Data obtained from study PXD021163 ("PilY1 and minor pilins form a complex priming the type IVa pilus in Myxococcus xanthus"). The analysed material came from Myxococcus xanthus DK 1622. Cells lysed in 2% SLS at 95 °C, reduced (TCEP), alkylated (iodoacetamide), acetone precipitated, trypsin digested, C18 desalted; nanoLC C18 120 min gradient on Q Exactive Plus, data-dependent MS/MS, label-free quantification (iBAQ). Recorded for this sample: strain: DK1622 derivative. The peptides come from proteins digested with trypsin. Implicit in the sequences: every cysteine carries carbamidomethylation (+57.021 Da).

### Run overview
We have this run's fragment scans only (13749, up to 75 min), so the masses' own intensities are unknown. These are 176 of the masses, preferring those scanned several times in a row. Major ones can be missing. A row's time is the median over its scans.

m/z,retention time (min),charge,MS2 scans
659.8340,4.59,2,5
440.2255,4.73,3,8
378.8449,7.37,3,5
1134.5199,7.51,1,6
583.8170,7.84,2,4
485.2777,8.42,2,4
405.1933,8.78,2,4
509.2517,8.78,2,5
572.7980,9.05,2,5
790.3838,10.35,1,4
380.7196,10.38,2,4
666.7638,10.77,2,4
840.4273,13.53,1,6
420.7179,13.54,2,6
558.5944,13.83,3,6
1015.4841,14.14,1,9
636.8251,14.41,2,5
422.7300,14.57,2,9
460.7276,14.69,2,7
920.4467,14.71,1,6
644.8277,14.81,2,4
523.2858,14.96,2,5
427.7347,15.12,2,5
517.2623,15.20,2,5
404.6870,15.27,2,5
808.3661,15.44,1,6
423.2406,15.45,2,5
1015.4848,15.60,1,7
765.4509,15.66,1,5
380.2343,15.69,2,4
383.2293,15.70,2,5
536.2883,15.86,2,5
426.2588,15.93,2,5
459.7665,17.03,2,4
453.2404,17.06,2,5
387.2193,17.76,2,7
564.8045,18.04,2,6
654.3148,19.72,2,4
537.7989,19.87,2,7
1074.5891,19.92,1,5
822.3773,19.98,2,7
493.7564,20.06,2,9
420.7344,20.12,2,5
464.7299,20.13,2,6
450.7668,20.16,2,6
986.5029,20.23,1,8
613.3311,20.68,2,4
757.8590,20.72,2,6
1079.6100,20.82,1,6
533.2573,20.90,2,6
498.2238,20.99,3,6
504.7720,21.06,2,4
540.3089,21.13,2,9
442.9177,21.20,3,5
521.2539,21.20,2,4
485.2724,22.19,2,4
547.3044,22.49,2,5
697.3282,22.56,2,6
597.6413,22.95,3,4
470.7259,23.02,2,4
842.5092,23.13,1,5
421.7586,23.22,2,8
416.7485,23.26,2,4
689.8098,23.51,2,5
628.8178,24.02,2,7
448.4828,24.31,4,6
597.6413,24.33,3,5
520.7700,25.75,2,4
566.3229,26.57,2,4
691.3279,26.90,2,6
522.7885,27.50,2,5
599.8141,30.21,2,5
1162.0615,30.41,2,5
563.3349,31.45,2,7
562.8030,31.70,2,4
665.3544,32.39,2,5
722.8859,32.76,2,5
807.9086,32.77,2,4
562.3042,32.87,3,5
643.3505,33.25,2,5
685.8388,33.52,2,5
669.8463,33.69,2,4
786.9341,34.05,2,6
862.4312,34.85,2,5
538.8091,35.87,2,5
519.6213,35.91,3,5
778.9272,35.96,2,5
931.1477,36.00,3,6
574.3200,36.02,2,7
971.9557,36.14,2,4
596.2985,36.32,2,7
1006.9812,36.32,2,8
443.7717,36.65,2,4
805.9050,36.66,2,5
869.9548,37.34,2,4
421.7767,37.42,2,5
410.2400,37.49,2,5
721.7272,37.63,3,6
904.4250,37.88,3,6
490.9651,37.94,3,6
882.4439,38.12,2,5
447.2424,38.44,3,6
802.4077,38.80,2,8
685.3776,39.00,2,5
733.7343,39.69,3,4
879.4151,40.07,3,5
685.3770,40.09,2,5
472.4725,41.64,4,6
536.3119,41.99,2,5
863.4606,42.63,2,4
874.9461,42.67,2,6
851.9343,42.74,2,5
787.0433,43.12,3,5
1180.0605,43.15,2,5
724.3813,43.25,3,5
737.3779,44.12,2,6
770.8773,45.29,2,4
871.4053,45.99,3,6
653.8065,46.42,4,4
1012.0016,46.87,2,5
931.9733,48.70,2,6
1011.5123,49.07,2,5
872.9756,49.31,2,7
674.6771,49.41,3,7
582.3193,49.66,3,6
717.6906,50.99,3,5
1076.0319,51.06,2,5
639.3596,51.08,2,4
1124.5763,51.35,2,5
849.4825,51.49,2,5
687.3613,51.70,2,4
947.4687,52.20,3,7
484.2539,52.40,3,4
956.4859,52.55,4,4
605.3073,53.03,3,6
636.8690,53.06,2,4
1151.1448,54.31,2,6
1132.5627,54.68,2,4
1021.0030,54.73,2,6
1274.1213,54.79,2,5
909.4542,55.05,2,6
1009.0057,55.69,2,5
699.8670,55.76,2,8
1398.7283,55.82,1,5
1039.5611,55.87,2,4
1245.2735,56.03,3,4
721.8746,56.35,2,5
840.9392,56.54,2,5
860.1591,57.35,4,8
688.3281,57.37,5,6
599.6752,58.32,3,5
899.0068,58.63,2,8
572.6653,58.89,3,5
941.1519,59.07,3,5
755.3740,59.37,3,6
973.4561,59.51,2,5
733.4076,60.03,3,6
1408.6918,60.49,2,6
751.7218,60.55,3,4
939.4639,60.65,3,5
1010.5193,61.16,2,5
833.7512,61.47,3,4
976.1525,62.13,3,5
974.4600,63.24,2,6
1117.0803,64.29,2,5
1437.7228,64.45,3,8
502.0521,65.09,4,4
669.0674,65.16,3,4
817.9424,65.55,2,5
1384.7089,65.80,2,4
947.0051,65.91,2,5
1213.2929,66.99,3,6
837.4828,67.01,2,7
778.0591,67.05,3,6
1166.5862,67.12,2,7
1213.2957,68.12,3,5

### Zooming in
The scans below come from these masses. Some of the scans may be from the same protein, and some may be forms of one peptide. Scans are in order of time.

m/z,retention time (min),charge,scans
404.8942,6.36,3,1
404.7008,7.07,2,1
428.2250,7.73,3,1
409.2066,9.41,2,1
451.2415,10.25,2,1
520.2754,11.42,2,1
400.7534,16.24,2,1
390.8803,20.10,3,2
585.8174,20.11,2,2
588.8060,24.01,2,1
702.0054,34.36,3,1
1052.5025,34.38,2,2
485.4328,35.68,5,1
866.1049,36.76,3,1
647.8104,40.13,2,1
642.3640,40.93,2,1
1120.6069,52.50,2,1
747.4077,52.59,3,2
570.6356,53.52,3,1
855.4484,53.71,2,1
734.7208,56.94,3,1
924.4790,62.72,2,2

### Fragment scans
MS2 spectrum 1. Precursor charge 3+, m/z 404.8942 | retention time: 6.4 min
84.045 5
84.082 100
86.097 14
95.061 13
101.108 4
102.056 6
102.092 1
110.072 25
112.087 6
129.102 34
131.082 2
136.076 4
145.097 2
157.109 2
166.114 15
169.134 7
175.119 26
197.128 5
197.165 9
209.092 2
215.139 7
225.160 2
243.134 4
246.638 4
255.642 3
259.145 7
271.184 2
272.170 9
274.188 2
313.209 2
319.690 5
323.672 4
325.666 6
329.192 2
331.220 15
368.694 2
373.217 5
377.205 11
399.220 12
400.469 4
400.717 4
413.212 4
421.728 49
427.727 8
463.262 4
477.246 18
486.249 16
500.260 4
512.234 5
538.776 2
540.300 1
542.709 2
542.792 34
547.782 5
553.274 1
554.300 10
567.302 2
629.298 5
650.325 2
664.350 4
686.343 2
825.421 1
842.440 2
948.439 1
Candidate peptides:
#1 KLEPVEADRR (very high)
Identified fragments:
* 175.119 = y1 +R
* 331.220 = y2 +R
* 166.114 = y2++
* 259.145 = y4++ +AD
* 421.728 = y7++ +PVE
* 486.249 = y8++ +E
* 542.792 = y9++ +L
* 157.109 = y1-H2O
* 313.209 = y2-H2O
* 500.260 = y4-NH3
* 629.298 = y5-NH3
* 825.421 = y7-NH3
* 413.212 = y7-NH3++
* 477.246 = y8-H2O++
* 225.160 = b2-NH3
* 101.108 = a1
* 399.220 = parent-NH3+++
* 169.134 = int PV-CO
* 197.128 = int PV
* 215.139 = int LE-CO
* 243.134 = int LE
* 512.234 = int PVEAD
* 84.045 = imm(E-H2O)
* 84.082 = imm(K-NH3)
* 86.097 = imm(L/I)
* 102.056 = imm(E)
* 112.087 = imm(R-NH3)

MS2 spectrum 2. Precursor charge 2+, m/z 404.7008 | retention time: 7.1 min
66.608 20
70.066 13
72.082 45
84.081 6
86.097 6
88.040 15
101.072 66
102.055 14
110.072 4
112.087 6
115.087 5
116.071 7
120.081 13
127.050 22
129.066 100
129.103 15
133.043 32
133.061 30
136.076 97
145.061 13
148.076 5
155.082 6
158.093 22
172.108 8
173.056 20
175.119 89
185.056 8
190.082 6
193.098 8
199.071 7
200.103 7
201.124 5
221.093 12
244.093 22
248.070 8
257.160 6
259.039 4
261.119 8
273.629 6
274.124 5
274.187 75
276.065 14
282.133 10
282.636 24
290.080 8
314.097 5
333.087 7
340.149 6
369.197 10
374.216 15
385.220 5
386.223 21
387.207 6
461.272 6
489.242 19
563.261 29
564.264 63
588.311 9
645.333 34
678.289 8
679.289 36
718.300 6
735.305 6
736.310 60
Candidate peptides:
#1 YGVDQAR (very high)
Identified fragments:
* 175.119 = y1 +R
* 374.216 = y3 +QA
* 489.242 = y4 +D
* 588.311 = y5 +V
* 645.333 = y6 +G
* 221.093 = b2 +YG
* 158.093 = y1-NH3
* 193.098 = a2
* 72.082 = imm(V)
* 88.040 = imm(D)
* 101.072 = imm(Q)
* 112.087 = imm(R-NH3)
* 136.076 = imm(Y)

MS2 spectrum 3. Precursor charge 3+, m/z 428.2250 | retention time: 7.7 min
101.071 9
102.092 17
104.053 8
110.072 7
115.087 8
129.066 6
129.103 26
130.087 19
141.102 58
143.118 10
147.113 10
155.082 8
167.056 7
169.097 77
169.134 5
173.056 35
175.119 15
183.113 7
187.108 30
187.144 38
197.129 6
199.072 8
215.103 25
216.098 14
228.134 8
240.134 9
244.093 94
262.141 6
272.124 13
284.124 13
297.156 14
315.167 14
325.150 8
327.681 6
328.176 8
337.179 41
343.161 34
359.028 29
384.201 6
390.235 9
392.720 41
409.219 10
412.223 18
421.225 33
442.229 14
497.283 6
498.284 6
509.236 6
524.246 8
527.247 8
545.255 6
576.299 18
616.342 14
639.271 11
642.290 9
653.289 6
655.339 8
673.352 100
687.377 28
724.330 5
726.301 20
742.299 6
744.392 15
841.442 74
Candidate peptides:
#1 VDGAVPAPGEKDK (very high)
Identified fragments:
* 147.113 = y1 +K
* 262.141 = y2 +D
* 390.235 = y3 +K
* 576.299 = y5 +GE
* 673.352 = y6 +P
* 337.179 = y6++
* 744.392 = y7 +A
* 841.442 = y8 +P
* 421.225 = y8++
* 215.103 = b2 +VD
* 272.124 = b3 +G
* 343.161 = b4 +A
* 442.229 = b5 +V
* 129.103 = y1-H2O
* 130.087 = y1-NH3
* 655.339 = y6-H2O
* 328.176 = y6-H2O++
* 412.223 = y8-H2O++
* 325.150 = b4-H2O
* 187.108 = a2
* 315.167 = a4
* 228.134 = int GAV
* 244.093 = int DGA
* 284.124 = int PGE
* 527.247 = int PGEKD

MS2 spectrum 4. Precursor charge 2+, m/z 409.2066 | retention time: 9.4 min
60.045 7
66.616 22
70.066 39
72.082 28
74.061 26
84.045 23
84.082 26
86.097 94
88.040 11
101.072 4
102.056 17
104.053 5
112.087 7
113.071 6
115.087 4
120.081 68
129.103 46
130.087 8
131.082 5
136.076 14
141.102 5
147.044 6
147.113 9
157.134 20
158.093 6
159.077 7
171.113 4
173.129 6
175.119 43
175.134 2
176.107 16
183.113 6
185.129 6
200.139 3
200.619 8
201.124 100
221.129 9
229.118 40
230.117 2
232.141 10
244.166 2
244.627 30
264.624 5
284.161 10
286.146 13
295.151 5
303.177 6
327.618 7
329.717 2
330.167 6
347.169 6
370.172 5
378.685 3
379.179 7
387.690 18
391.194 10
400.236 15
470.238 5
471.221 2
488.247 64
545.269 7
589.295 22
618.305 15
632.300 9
Candidate peptides:
#1 DLTPTDR (high)
Identified fragments:
* 175.119 = y1 +R
* 391.194 = y3 +TD
* 488.247 = y4 +P
* 244.627 = y4++
* 589.295 = y5 +T
* 295.151 = y5++
* 229.118 = b2 +DL
* 330.167 = b3 +T
* 158.093 = y1-NH3
* 470.238 = y4-H2O
* 471.221 = y4-NH3
* 286.146 = y5-H2O++
* 88.040 = a1
* 201.124 = a2
* 70.066 = imm(P)
* 74.061 = imm(T)
* 86.097 = imm(L/I)
* 112.087 = imm(R-NH3)

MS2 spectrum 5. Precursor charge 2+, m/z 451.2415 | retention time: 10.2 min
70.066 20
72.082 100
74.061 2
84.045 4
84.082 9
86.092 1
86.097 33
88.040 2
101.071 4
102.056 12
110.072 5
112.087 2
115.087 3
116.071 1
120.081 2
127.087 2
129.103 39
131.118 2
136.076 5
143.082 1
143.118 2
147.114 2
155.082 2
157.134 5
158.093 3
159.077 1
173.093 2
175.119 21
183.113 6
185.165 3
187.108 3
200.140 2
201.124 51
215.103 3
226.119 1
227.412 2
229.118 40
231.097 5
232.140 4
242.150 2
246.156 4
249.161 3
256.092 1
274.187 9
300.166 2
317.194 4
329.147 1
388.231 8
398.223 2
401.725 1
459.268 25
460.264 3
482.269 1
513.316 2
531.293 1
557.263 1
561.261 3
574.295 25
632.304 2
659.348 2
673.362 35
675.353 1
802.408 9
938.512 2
Candidate peptides:
#1 VEVDAAAAR (very high)
Identified fragments:
* 175.119 = y1 +R
* 246.156 = y2 +A
* 317.194 = y3 +A
* 388.231 = y4 +A
* 459.268 = y5 +A
* 574.295 = y6 +D
* 673.362 = y7 +V
* 802.408 = y8 +E
* 229.118 = b2 +VE
* 158.093 = y1-NH3
* 300.166 = y3-NH3
* 557.263 = y6-NH3
* 201.124 = a2
* 115.087 = int AA-CO
* 143.082 = int AA
* 187.108 = int VD-CO
* 215.103 = int VD
* 329.147 = int DAAA
* 72.082 = imm(V)
* 84.045 = imm(E-H2O)
* 88.040 = imm(D)
* 102.056 = imm(E)
* 112.087 = imm(R-NH3)

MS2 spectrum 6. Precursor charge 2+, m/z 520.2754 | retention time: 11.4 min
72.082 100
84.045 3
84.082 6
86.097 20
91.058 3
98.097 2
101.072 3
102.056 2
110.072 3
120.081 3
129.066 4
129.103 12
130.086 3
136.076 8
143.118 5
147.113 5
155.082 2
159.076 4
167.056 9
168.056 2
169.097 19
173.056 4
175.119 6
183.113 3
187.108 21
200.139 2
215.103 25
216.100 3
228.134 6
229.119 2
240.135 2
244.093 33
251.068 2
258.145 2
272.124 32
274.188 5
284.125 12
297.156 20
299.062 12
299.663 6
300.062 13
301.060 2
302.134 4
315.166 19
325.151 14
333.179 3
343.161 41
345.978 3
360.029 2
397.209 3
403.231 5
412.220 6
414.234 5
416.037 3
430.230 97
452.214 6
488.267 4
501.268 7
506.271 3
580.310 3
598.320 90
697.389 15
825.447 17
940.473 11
Compared with scan 3, the neutral mass is about 243.12 Da lighter. Recurring here: scan 3's b2, b3, b4 and y1. Moved by the same mass, divided by the ion's charge: scan 3's y5 to 333.179 (y3 here), y6 to 430.230 (y4 here), y7 to 501.268 (y5 here), y8 to 598.320 (y6 here), y8++ to 299.663 (y6++ here).
Candidate peptides:
#1 VDGAVPAPGEK (very high)
Identified fragments:
* 147.113 = y1 +K
* 333.179 = y3 +GE
* 430.230 = y4 +P
* 501.268 = y5 +A
* 598.320 = y6 +P
* 299.663 = y6++
* 697.389 = y7 +V
* 825.447 = y9 +GA
* 940.473 = y10 +D
* 215.103 = b2 +VD
* 272.124 = b3 +G
* 343.161 = b4 +A
* 129.103 = y1-H2O
* 130.086 = y1-NH3
* 258.145 = y2-H2O
* 315.166 = y3-H2O
* 412.220 = y4-H2O
* 580.310 = y6-H2O
* 325.151 = b4-H2O
* 187.108 = a2
* 101.072 = int GA-CO
* 129.066 = int GA
* 155.082 = int PG
* 169.097 = int PA
* 173.056 = int DG
* 228.134 = int GAV
* 244.093 = int DGA
* 284.125 = int PGE
* 452.214 = int PAPGE
* 72.082 = imm(V)
* 84.045 = imm(E-H2O)
* 84.082 = imm(K-NH3)
* 102.056 = imm(E)

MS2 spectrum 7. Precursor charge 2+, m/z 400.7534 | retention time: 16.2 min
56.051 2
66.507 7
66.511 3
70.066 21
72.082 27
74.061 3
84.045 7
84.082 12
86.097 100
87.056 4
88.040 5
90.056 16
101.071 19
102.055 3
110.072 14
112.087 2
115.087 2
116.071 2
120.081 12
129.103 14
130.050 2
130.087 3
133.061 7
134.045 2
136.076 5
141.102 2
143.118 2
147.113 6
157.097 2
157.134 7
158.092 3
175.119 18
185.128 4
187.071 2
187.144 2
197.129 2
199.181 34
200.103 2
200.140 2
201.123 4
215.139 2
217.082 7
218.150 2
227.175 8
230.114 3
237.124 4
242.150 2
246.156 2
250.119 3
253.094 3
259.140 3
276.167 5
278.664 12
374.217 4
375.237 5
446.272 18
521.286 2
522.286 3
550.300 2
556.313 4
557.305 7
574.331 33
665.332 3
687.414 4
Candidate peptides:
#1 LLQAVTR (very high)
Identified fragments:
* 175.119 = y1 +R
* 276.167 = y2 +T
* 375.237 = y3 +V
* 446.272 = y4 +A
* 574.331 = y5 +Q
* 687.414 = y6 +L
* 227.175 = b2 +LL
* 158.092 = y1-NH3
* 259.140 = y2-NH3
* 557.305 = y5-NH3
* 278.664 = y5-H2O++
* 199.181 = a2
* 200.103 = int QA
* 201.123 = int VT
* 242.150 = int LQ
* 72.082 = imm(V)
* 74.061 = imm(T)
* 84.045 = imm(Q-NH3)
* 86.097 = imm(L/I)
* 101.071 = imm(Q)
* 112.087 = imm(R-NH3)

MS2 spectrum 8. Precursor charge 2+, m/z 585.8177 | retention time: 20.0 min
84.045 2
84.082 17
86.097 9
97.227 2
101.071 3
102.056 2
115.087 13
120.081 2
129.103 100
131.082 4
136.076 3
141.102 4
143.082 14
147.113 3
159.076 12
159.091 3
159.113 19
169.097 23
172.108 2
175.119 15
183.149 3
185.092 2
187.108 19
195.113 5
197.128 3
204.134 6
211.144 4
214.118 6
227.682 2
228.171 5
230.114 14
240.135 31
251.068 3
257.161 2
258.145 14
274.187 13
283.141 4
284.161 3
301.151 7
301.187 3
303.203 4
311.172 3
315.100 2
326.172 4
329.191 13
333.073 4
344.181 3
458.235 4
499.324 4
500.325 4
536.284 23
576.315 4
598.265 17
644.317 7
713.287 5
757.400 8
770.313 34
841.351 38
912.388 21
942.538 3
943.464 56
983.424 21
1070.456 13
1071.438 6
Candidate peptides:
#1 VKGELWEGPR (very high)
Identified fragments:
* 175.119 = y1 +R
* 329.191 = y3 +GP
* 458.235 = y4 +E
* 644.317 = y5 +W
* 757.400 = y6 +L
* 943.464 = y8 +GE
* 536.284 = y9++ +K
* 228.171 = b2 +VK
* 211.144 = b2-NH3
* 84.045 = imm(E-H2O)
* 84.082 = imm(K-NH3)
* 86.097 = imm(L/I)
* 102.056 = imm(E)
* 159.091 = imm(W)

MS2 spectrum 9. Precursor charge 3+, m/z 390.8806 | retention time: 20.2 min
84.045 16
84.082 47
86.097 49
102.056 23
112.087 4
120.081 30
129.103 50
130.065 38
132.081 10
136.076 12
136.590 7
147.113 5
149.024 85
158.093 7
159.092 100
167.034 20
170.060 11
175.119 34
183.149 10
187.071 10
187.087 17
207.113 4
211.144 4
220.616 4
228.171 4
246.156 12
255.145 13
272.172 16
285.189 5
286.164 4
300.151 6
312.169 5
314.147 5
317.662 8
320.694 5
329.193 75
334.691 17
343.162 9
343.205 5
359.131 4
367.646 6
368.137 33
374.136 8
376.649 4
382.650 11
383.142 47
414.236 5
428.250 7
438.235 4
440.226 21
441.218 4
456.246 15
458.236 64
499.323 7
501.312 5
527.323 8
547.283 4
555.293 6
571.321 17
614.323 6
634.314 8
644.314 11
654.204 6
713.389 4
The same neutral mass as scan 8, in a different charge state and at about the same time. Recurring here: that scan's b2, y1, y3, y4 and y5.
Candidate peptides:
#1 VKGELWEGPR (very high)
Identified fragments:
* 175.119 = y1 +R
* 272.172 = y2 +P
* 136.590 = y2++
* 329.193 = y3 +G
* 458.236 = y4 +E
* 644.314 = y5 +W
* 228.171 = b2 +VK
* 285.189 = b3 +G
* 414.236 = b4 +E
* 527.323 = b5 +L
* 158.093 = y1-NH3
* 255.145 = y2-NH3
* 312.169 = y3-NH3
* 440.226 = y4-H2O
* 220.616 = y4-H2O++
* 314.147 = y5-NH3++
* 211.144 = b2-NH3
* 499.323 = a5
* 187.071 = int GE
* 428.250 = int KGEL
* 84.045 = imm(E-H2O)
* 84.082 = imm(K-NH3)
* 86.097 = imm(L/I)
* 102.056 = imm(E)
* 112.087 = imm(R-NH3)
* 159.092 = imm(W)

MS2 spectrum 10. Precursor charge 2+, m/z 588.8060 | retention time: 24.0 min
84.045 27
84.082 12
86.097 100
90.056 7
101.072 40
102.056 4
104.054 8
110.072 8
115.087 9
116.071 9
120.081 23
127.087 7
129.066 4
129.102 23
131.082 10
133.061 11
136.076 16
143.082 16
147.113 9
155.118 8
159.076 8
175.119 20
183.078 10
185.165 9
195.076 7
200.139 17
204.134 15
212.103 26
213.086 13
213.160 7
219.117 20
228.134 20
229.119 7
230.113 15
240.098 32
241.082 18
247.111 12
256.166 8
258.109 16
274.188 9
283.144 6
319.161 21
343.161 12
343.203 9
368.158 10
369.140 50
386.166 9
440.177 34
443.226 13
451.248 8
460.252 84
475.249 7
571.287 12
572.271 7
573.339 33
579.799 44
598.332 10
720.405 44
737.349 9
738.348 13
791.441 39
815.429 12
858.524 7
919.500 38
Candidate peptides:
#1 QEQAFLPSTR (very high)
Identified fragments:
* 175.119 = y1 +R
* 460.252 = y4 +PST
* 573.339 = y5 +L
* 720.405 = y6 +F
* 791.441 = y7 +A
* 919.500 = y8 +Q
* 258.109 = b2 +QE
* 386.166 = b3 +Q
* 443.226 = y4-NH3
* 451.248 = y8-H2O++
* 240.098 = b2-H2O
* 241.082 = b2-NH3
* 368.158 = b3-H2O
* 369.140 = b3-NH3
* 440.177 = b4-NH3
* 101.072 = a1
* 230.113 = a2
* 579.799 = parent-H2O++
* 84.045 = imm(E-H2O)
* 86.097 = imm(L/I)
* 102.056 = imm(E)
* 120.081 = imm(F)

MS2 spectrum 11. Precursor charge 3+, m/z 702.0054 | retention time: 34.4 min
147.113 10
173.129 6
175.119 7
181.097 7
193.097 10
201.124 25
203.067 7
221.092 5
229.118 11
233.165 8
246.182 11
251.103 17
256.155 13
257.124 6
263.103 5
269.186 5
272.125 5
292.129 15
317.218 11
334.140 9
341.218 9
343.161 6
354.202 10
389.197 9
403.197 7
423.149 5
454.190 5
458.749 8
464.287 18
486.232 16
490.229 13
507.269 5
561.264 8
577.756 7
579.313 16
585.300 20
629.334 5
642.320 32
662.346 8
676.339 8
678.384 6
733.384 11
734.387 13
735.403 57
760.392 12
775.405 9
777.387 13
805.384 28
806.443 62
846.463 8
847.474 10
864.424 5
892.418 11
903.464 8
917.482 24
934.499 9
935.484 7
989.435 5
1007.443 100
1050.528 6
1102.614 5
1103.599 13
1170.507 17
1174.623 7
Candidate peptides:
#1 AREEVGYSDYQAGVDFAVK (very high)
Identified fragments:
* 147.113 = y1 +K
* 246.182 = y2 +V
* 317.218 = y3 +A
* 464.287 = y4 +F
* 579.313 = y5 +D
* 678.384 = y6 +V
* 735.403 = y7 +G
* 806.443 = y8 +A
* 934.499 = y9 +Q
* 486.232 = b4
* 585.300 = b5 +V
* 642.320 = b6 +G
* 805.384 = b7 +Y
* 403.197 = b7++
* 892.418 = b8 +S
* 1007.443 = b9 +D
* 1170.507 = b10 +Y
* 917.482 = y9-NH3
* 458.749 = y9-H2O++
* 989.435 = b9-H2O
* 777.387 = a7
* 864.424 = a8
* 193.097 = int GY-CO
* 201.124 = int EV-CO
* 203.067 = int SD
* 221.092 = int GY
* 229.118 = int EV
* 251.103 = int YS
* 257.124 = int QAG
* 263.103 = int DF
* 272.125 = int GVD
* 292.129 = int YQ
* 334.140 = int DFA
* 343.161 = int AGVD
* 423.149 = int GYSD

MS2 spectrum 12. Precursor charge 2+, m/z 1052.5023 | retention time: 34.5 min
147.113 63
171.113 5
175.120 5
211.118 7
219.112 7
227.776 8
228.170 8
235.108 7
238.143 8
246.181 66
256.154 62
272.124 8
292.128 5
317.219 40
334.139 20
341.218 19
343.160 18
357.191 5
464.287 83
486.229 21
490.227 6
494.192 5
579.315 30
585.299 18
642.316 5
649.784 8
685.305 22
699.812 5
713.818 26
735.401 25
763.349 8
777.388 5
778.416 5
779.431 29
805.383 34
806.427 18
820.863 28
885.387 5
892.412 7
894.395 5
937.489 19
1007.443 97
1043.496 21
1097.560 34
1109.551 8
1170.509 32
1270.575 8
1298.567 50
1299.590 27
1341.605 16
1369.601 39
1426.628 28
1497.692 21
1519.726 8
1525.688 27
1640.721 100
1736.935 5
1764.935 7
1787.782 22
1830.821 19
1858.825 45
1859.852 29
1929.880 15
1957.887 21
The same neutral mass as scan 11, in a different charge state and at about the same time. Recurring here: scan 11's b9, b10, y1, y2, y3, y4, y5 and y7.
Candidate peptides:
#1 AREEVGYSDYQAGVDFAVK (very high)
Identified fragments:
* 147.113 = y1 +K
* 246.181 = y2 +V
* 317.219 = y3 +A
* 464.287 = y4 +F
* 579.315 = y5 +D
* 735.401 = y7 +GV
* 1097.560 = y10 +YQA
* 1519.726 = y14
* 357.191 = b3 +ARE
* 486.229 = b4 +E
* 585.299 = b5 +V
* 642.316 = b6 +G
* 805.383 = b7 +Y
* 892.412 = b8 +S
* 1007.443 = b9 +D
* 1170.509 = b10 +Y
* 1298.567 = b11 +Q
* 649.784 = b11++
* 1369.601 = b12 +A
* 685.305 = b12++
* 1426.628 = b13 +G
* 713.818 = b13++
* 1525.688 = b14 +V
* 763.349 = b14++
* 1640.721 = b15 +D
* 820.863 = b15++
* 1787.782 = b16 +F
* 894.395 = b16++
* 1858.825 = b17 +A
* 1957.887 = b18 +V
* 228.170 = y2-H2O
* 1859.852 = y17-NH3
* 211.118 = b2-NH3
* 885.387 = b16-H2O++
* 777.388 = a7
* 1270.575 = a11
* 1341.605 = a12
* 1497.692 = a14
* 1830.821 = a17
* 1043.496 = parent-H2O++
* 171.113 = int AV
* 219.112 = int FA
* 272.124 = int GVD
* 292.128 = int YQ
* 334.139 = int DFA
* 343.160 = int AGVD

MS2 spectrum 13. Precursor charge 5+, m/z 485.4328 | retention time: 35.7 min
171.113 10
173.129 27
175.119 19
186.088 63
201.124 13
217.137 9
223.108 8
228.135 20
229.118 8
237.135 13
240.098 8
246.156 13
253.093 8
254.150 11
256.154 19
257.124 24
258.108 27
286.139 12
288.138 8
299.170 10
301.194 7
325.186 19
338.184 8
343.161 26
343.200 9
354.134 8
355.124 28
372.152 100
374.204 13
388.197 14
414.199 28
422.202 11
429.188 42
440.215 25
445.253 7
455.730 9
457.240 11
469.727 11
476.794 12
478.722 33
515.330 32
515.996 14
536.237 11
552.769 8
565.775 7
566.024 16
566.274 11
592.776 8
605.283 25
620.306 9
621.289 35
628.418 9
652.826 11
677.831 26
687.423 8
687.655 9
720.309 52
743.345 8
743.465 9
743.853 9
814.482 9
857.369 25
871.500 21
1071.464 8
Candidate peptides:
#1 YSLHNVSHMLGLDVHDCAQAR (very high)
Identified fragments:
* 175.119 = y1 +R
* 246.156 = y2 +A
* 445.253 = y4 +AQ
* 605.283 = y5 +C
* 720.309 = y6 +D
* 857.369 = y7 +H
* 429.188 = y7++
* 478.722 = y8++ +V
* 1071.464 = y9 +D
* 536.237 = y9++
* 592.776 = y10++ +L
* 621.289 = y11++ +G
* 677.831 = y12++ +L
* 743.345 = y13++ +M
* 469.727 = b8++
* 620.306 = b11++ +MLG
* 223.108 = a2
* 286.139 = int GLD
* 338.184 = int SLH
* 743.853 = y13++ iso1
Probably co-isolated: VGADLGALVR [z=2] - b3 228.135, b4 343.161, y5 515.330, y6 628.418, y8 814.482, y9 871.500

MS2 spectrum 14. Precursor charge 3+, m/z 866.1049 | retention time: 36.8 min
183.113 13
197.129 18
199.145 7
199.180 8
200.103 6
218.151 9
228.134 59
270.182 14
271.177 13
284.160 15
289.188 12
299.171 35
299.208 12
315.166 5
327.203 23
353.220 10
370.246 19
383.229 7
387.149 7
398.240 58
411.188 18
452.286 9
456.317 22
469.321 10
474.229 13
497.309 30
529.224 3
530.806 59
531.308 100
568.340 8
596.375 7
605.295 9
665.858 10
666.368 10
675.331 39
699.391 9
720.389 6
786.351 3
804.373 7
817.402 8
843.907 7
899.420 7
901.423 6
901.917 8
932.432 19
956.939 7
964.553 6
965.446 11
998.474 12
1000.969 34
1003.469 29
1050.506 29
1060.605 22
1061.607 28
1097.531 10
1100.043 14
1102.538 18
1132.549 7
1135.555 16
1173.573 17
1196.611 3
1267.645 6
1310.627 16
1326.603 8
Candidate peptides:
#1 GAVVAVVAQDTQFHAVAGAEPSSDAAK (very high)
Identified fragments:
* 218.151 = y2 +AK
* 289.188 = y3 +A
* 675.331 = y7
* 804.373 = y8 +E
* 932.432 = y10 +GA
* 1003.469 = y11 +A
* 1102.538 = y12 +V
* 1173.573 = y13 +A
* 1310.627 = y14 +H
* 843.907 = y17++ +TQF
* 901.423 = y18++ +D
* 965.446 = y19++ +Q
* 1000.969 = y20++ +A
* 1050.506 = y21++ +V
* 1100.043 = y22++ +V
* 1135.555 = y23++ +A
* 228.134 = b3 +GAV
* 327.203 = b4 +V
* 398.240 = b5 +A
* 497.309 = b6 +V
* 596.375 = b7 +V
* 271.177 = y3-H2O
* 956.939 = y19-NH3++
* 299.208 = a4
* 370.246 = a5
* 199.145 = int VV
* 200.103 = int AQ
* 270.182 = int AVV
* 299.171 = int VAQ
* 387.149 = int PSSD
* 529.224 = int PSSDAA
* 901.917 = y18++ iso1

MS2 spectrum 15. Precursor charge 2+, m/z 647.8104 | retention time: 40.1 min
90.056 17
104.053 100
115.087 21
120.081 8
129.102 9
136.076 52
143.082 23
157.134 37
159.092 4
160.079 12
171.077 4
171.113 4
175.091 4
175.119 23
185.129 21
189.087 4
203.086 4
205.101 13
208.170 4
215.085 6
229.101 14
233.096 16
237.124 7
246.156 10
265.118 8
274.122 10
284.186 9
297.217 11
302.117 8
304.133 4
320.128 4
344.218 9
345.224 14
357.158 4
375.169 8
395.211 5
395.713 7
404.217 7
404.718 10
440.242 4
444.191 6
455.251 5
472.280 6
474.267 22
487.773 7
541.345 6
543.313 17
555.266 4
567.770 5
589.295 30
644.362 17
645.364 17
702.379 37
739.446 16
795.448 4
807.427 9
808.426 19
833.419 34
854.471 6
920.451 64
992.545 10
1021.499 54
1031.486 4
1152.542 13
Candidate peptides:
#1 AAMTSMLDEVAR (very high)
Identified fragments:
* 175.119 = y1 +R
* 246.156 = y2 +A
* 345.224 = y3 +V
* 474.267 = y4 +E
* 589.295 = y5 +D
* 702.379 = y6 +L
* 833.419 = y7 +M
* 920.451 = y8 +S
* 1021.499 = y9 +T
* 1152.542 = y10 +M
* 143.082 = b2 +AA
* 274.122 = b3 +M
* 375.169 = b4 +T
* 567.770 = y10-H2O++
* 357.158 = b4-H2O
* 444.191 = b5-H2O
* 115.087 = a2
* 171.077 = int TS-H2O
* 171.113 = int VA
* 175.091 = int AM-CO
* 189.087 = int TS
* 203.086 = int AM
* 205.101 = int MT-CO
* 215.085 = int MT-H2O
* 233.096 = int MT
* 302.117 = int MTS-H2O
* 304.133 = int AMT
* 320.128 = int MTS
* 104.053 = imm(M)

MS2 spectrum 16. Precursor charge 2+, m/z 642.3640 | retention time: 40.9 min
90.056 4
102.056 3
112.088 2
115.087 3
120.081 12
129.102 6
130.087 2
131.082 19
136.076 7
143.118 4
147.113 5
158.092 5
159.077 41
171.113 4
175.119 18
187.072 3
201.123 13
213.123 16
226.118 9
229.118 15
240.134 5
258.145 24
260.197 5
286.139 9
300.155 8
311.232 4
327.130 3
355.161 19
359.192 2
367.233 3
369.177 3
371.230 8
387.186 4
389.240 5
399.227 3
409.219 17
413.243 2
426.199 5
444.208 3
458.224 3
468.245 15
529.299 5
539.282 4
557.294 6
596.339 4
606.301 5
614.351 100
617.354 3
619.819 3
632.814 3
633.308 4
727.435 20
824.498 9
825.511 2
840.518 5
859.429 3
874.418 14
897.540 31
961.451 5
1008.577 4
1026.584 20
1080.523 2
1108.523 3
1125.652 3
Candidate peptides:
#1 SAVEGLIPQELK (very high)
Identified fragments:
* 147.113 = y1 +K
* 260.197 = y2 +L
* 389.240 = y3 +E
* 614.351 = y5 +PQ
* 727.435 = y6 +I
* 840.518 = y7 +L
* 897.540 = y8 +G
* 1026.584 = y9 +E
* 1125.652 = y10 +V
* 159.077 = b2 +SA
* 258.145 = b3 +V
* 387.186 = b4 +E
* 444.208 = b5 +G
* 557.294 = b6 +L
* 129.102 = y1-H2O
* 130.087 = y1-NH3
* 371.230 = y3-H2O
* 596.339 = y5-H2O
* 1008.577 = y9-H2O
* 240.134 = b3-H2O
* 369.177 = b4-H2O
* 426.199 = b5-H2O
* 539.282 = b6-H2O
* 131.082 = a2
* 359.192 = a4
* 529.299 = a6
* 143.118 = int AV-CO
* 171.113 = int AV
* 187.072 = int EG
* 201.123 = int VE-CO
* 226.118 = int PQ
* 229.118 = int VE
* 286.139 = int VEG
* 300.155 = int AVE
* 355.161 = int PQE
* 399.227 = int VEGL
* 468.245 = int IPQE
* 102.056 = imm(E)

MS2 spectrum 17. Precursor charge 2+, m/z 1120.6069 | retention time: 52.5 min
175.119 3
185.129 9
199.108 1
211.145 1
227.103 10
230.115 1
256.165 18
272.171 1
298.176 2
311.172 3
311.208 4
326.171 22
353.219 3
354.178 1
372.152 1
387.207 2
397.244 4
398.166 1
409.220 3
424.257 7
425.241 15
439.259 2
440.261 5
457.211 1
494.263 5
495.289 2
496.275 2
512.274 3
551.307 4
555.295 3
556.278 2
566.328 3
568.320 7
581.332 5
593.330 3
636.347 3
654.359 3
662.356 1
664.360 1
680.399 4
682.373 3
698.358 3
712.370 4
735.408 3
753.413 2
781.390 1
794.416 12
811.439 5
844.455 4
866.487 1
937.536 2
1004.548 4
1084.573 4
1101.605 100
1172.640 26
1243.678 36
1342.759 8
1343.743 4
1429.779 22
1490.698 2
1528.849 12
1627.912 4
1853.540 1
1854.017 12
Candidate peptides:
#1 LAAMPEVVSVAAPPLPEQPAPR (very high)
Identified fragments:
* 175.119 = y1 +R
* 272.171 = y2 +P
* 440.261 = y4 +PA
* 568.320 = y5 +Q
* 794.416 = y7 +PE
* 1004.548 = y9 +PL
* 1101.605 = y10 +P
* 1172.640 = y11 +A
* 1243.678 = y12 +A
* 1342.759 = y13 +V
* 1429.779 = y14 +S
* 1528.849 = y15 +V
* 1627.912 = y16 +V
* 1854.017 = y18 +PE
* 185.129 = b2 +LA
* 256.165 = b3 +A
* 387.207 = b4 +M
* 712.370 = b7 +PEV
* 811.439 = b8 +V
* 1084.573 = y10-NH3
* 199.108 = int PE-CO
* 211.145 = int PL
* 227.103 = int PE
* 326.171 = int PEV
* 425.241 = int PEVV
* 457.211 = int MPEV
* 512.274 = int PEVVS

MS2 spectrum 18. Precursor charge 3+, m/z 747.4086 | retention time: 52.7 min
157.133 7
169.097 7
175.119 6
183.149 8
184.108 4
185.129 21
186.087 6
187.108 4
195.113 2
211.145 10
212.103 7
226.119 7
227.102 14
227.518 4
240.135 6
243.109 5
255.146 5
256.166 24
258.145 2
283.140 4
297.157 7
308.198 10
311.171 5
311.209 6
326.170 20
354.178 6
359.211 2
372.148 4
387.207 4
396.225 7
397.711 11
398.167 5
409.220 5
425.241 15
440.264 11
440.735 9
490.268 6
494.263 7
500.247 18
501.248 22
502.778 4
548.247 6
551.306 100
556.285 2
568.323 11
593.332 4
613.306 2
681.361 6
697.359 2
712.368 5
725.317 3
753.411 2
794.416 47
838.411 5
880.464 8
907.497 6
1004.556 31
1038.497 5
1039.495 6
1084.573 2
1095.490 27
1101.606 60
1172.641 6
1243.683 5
The same neutral mass as scan 17, at another charge and at about the same time. Recurring here: scan 17's y1, y4, y5, y7, y9, y10, y11 and y12.
Candidate peptides:
#1 LAAMPEVVSVAAPPLPEQPAPR (very high)
Identified fragments:
* 175.119 = y1 +R
* 440.264 = y4 +PAP
* 568.323 = y5 +Q
* 697.359 = y6 +E
* 794.416 = y7 +P
* 397.711 = y7++
* 907.497 = y8 +L
* 1004.556 = y9 +P
* 502.778 = y9++
* 1101.606 = y10 +P
* 551.306 = y10++
* 1172.641 = y11 +A
* 1243.683 = y12 +A
* 185.129 = b2 +LA
* 256.166 = b3 +A
* 387.207 = b4 +M
* 613.306 = b6 +PE
* 712.368 = b7 +V
* 255.146 = y2-NH3
* 494.263 = y9-NH3++
* 1084.573 = y10-NH3
* 880.464 = b9-H2O
* 157.133 = a2
* 359.211 = a4
* 169.097 = int AP
* 183.149 = int PL-CO
* 187.108 = int VS
* 195.113 = int PP
* 211.145 = int PL
* 226.119 = int QP
* 227.102 = int PE
* 240.135 = int AAP
* 258.145 = int SVA
* 297.157 = int QPA
* 308.198 = int PPL
* 326.170 = int PEV
* 425.241 = int PEVV

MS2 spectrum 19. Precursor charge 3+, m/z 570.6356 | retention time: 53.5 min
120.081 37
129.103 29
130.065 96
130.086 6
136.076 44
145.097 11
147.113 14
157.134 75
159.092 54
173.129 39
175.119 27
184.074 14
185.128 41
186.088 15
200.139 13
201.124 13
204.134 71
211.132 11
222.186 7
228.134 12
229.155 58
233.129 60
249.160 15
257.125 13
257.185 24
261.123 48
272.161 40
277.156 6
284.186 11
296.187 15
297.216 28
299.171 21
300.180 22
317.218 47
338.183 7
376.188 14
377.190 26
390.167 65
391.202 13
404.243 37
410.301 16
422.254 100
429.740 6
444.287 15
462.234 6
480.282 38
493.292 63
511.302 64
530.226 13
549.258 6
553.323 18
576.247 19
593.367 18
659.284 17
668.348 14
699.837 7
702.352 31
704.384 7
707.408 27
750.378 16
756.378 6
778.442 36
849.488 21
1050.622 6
Candidate peptides:
#1 LAPYEWTAANLYIGK (very high)
Identified fragments:
* 147.113 = y1 +K
* 204.134 = y2 +G
* 317.218 = y3 +I
* 480.282 = y4 +Y
* 593.367 = y5 +L
* 707.408 = y6 +N
* 778.442 = y7 +A
* 849.488 = y8 +A
* 185.128 = b2 +LA
* 129.103 = y1-H2O
* 130.086 = y1-NH3
* 157.134 = a2
* 257.125 = int AAN
* 299.171 = int ANL
* 390.167 = int PYE
* 462.234 = int ANLY
* 576.247 = int PYEW
* 136.076 = imm(Y)
* 159.092 = imm(W)

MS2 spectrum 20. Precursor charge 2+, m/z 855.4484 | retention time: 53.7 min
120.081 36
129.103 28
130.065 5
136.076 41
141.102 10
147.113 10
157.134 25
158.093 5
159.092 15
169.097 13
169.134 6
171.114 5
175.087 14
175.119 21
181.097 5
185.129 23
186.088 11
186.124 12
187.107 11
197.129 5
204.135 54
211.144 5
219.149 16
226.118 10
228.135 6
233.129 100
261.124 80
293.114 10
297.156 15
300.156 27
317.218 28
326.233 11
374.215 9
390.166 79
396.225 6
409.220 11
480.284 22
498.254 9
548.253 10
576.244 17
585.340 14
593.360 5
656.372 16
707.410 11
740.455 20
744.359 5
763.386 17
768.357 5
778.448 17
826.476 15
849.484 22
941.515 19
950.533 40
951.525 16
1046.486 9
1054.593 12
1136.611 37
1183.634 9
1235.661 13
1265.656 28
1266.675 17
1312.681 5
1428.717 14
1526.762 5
The same neutral mass as scan 19, at another charge and at about the same time. Shared peaks include that scan's b2, y1, y2, y3, y4, y6, y7 and y8.
Candidate peptides:
#1 LAPYEWTAANLYIGK (very high)
Identified fragments:
* 147.113 = y1 +K
* 204.135 = y2 +G
* 317.218 = y3 +I
* 480.284 = y4 +Y
* 707.410 = y6 +NL
* 778.448 = y7 +A
* 849.484 = y8 +A
* 950.533 = y9 +T
* 1136.611 = y10 +W
* 1265.656 = y11 +E
* 1428.717 = y12 +Y
* 763.386 = y13++ +P
* 185.129 = b2 +LA
* 129.103 = y1-H2O
* 186.124 = y2-H2O
* 187.107 = y2-NH3
* 157.134 = a2
* 390.166 = int PYE
* 576.244 = int PYEW
* 136.076 = imm(Y)
* 159.092 = imm(W)

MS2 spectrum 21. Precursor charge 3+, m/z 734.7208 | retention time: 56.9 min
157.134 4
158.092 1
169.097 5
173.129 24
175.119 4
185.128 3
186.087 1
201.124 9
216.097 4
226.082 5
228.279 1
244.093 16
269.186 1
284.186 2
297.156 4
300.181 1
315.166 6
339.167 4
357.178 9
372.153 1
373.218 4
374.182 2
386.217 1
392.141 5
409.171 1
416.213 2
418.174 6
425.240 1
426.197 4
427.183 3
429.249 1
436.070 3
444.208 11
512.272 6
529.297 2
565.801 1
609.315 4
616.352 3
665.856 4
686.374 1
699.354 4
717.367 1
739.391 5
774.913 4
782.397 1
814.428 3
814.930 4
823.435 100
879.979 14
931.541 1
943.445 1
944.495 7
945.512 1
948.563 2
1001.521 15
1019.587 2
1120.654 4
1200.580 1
Candidate peptides:
#1 SLNELPAFLSGLSGAESRPTR (very high)
Identified fragments:
* 175.119 = y1 +R
* 373.218 = y3 +PT
* 616.352 = y5 +SR
* 565.801 = y11++
* 609.315 = y12++ +S
* 665.856 = y13++ +L
* 739.391 = y14++ +F
* 774.913 = y15++ +A
* 823.435 = y16++ +P
* 879.979 = y17++ +L
* 944.495 = y18++ +E
* 1001.521 = y19++ +N
* 201.124 = b2 +SL
* 315.166 = b3 +N
* 444.208 = b4 +E
* 158.092 = y1-NH3
* 814.428 = y16-H2O++
* 297.156 = b3-H2O
* 426.197 = b4-H2O
* 427.183 = b4-NH3
* 173.129 = a2
* 416.213 = a4
* 169.097 = int PA
* 216.097 = int SGA
* 226.082 = int NE-H2O
* 244.093 = int NE
* 339.167 = int LNE-H2O
* 357.178 = int LNE
* 429.249 = int LPAF
* 814.930 = y16-H2O++ iso1

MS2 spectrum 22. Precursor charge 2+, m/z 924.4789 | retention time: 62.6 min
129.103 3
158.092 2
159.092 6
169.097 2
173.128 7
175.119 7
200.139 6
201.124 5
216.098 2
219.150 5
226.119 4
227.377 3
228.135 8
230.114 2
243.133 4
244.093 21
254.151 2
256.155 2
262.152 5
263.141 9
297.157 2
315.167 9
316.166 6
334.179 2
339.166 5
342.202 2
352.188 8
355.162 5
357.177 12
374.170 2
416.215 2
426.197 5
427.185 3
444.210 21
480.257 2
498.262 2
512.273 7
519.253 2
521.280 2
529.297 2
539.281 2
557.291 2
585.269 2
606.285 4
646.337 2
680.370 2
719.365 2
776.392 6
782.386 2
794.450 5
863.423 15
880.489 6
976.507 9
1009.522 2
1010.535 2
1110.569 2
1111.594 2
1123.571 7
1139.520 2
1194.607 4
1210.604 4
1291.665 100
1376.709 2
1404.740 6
Compared with scan 21, the neutral mass is about 354.20 Da lighter. Shared peaks include scan 21's b2, b3, b4 and y1. Shifted by that mass, divided by the ion's charge: that scan's y5 to 262.152 (y2 here), y16++ to 646.337 (y13++ here).
Candidate peptides:
#1 SLNELPAFLSGLSGAESR (very high)
Identified fragments:
* 175.119 = y1 +R
* 262.152 = y2 +S
* 519.253 = y5 +GAE
* 606.285 = y6 +S
* 719.365 = y7 +L
* 776.392 = y8 +G
* 863.423 = y9 +S
* 976.507 = y10 +L
* 1123.571 = y11 +F
* 1194.607 = y12 +A
* 1291.665 = y13 +P
* 646.337 = y13++
* 1404.740 = y14 +L
* 201.124 = b2 +SL
* 315.167 = b3 +N
* 444.210 = b4 +E
* 557.291 = b5 +L
* 158.092 = y1-NH3
* 374.170 = y3-NH3
* 297.157 = b3-H2O
* 426.197 = b4-H2O
* 427.185 = b4-NH3
* 539.281 = b5-H2O
* 173.128 = a2
* 416.215 = a4
* 529.297 = a5
* 169.097 = int PA
* 200.139 = int LN-CO
* 216.098 = int SGA
* 228.135 = int LN
* 243.133 = int EL
* 244.093 = int NE
* 316.166 = int PAF
* 339.166 = int LNE-H2O
* 357.177 = int LNE

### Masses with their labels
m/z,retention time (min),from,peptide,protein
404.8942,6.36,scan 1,KLEPVEADRR,Lipoprotein (Q1D5Q6)
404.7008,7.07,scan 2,YGVDQAR,pepP
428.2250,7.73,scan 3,VDGAVPAPGEKDK,pepP
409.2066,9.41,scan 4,DLTPTDR,Lipoprotein (Q1D5Q6)
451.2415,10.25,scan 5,VEVDAAAAR,Cell division protein FtsK (Q1D1Y3)
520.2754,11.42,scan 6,VDGAVPAPGEK,pepP
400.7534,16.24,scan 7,LLQAVTR,Lipoprotein (Q1D5Q6)
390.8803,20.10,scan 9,VKGELWEGPR,pepP
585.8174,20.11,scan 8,VKGELWEGPR,pepP
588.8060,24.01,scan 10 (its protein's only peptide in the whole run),QEQAFLPSTR,pyrB (rests on one peptide)
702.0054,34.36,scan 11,AREEVGYSDYQAGVDFAVK,Treponemal membrane protein B-like protein (Q1D1X7)
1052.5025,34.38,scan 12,AREEVGYSDYQAGVDFAVK,Treponemal membrane protein B-like protein (Q1D1X7)
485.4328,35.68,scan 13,YSLHNVSHMLGLDVHDCAQAR,pepP
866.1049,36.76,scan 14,GAVVAVVAQDTQFHAVAGAEPSSDAAK,Cell division protein FtsK (Q1D1Y3)
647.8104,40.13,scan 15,AAMTSMLDEVAR,Lipoprotein (Q1D5Q6)
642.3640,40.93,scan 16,SAVEGLIPQELK,Cell division protein FtsK (Q1D1Y3)
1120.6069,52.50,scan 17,LAAMPEVVSVAAPPLPEQPAPR,Cell division protein FtsK (Q1D1Y3)
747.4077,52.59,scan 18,LAAMPEVVSVAAPPLPEQPAPR,Cell division protein FtsK (Q1D1Y3)
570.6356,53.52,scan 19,LAPYEWTAANLYIGK,Treponemal membrane protein B-like protein (Q1D1X7)
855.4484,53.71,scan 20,LAPYEWTAANLYIGK,Treponemal membrane protein B-like protein (Q1D1X7)
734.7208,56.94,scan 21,SLNELPAFLSGLSGAESRPTR,pepP
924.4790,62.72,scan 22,SLNELPAFLSGLSGAESR,pepP

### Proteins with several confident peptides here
- Scans 1, 4, 7 and 15: 4 peptides of Lipoprotein (MXAN_3835, Q1D5Q6). These scans cover residues 62-71, 76-82, 209-220 and 225-231 of its 278 residues.
- Scans 2, 3, 6, 8, 9, 13, 21 and 22: 7 peptides of Xaa-Pro aminopeptidase (pepP, Q1DAR8). These scans cover residues 158-167, 177-204, 213-225 and 410-430 of its 516 residues.
- Scans 5, 14, 16, 17 and 18: 4 peptides of Cell division protein FtsK (MXAN_5187, Q1D1Y3). These scans cover residues 111-132, 142-150 and 162-200 of its 742 residues.
- Scans 11, 12, 19 and 20: 2 peptides of Treponemal membrane protein B-like protein (MXAN_5193, Q1D1X7). These scans cover residues 44-77 of its 105 residues.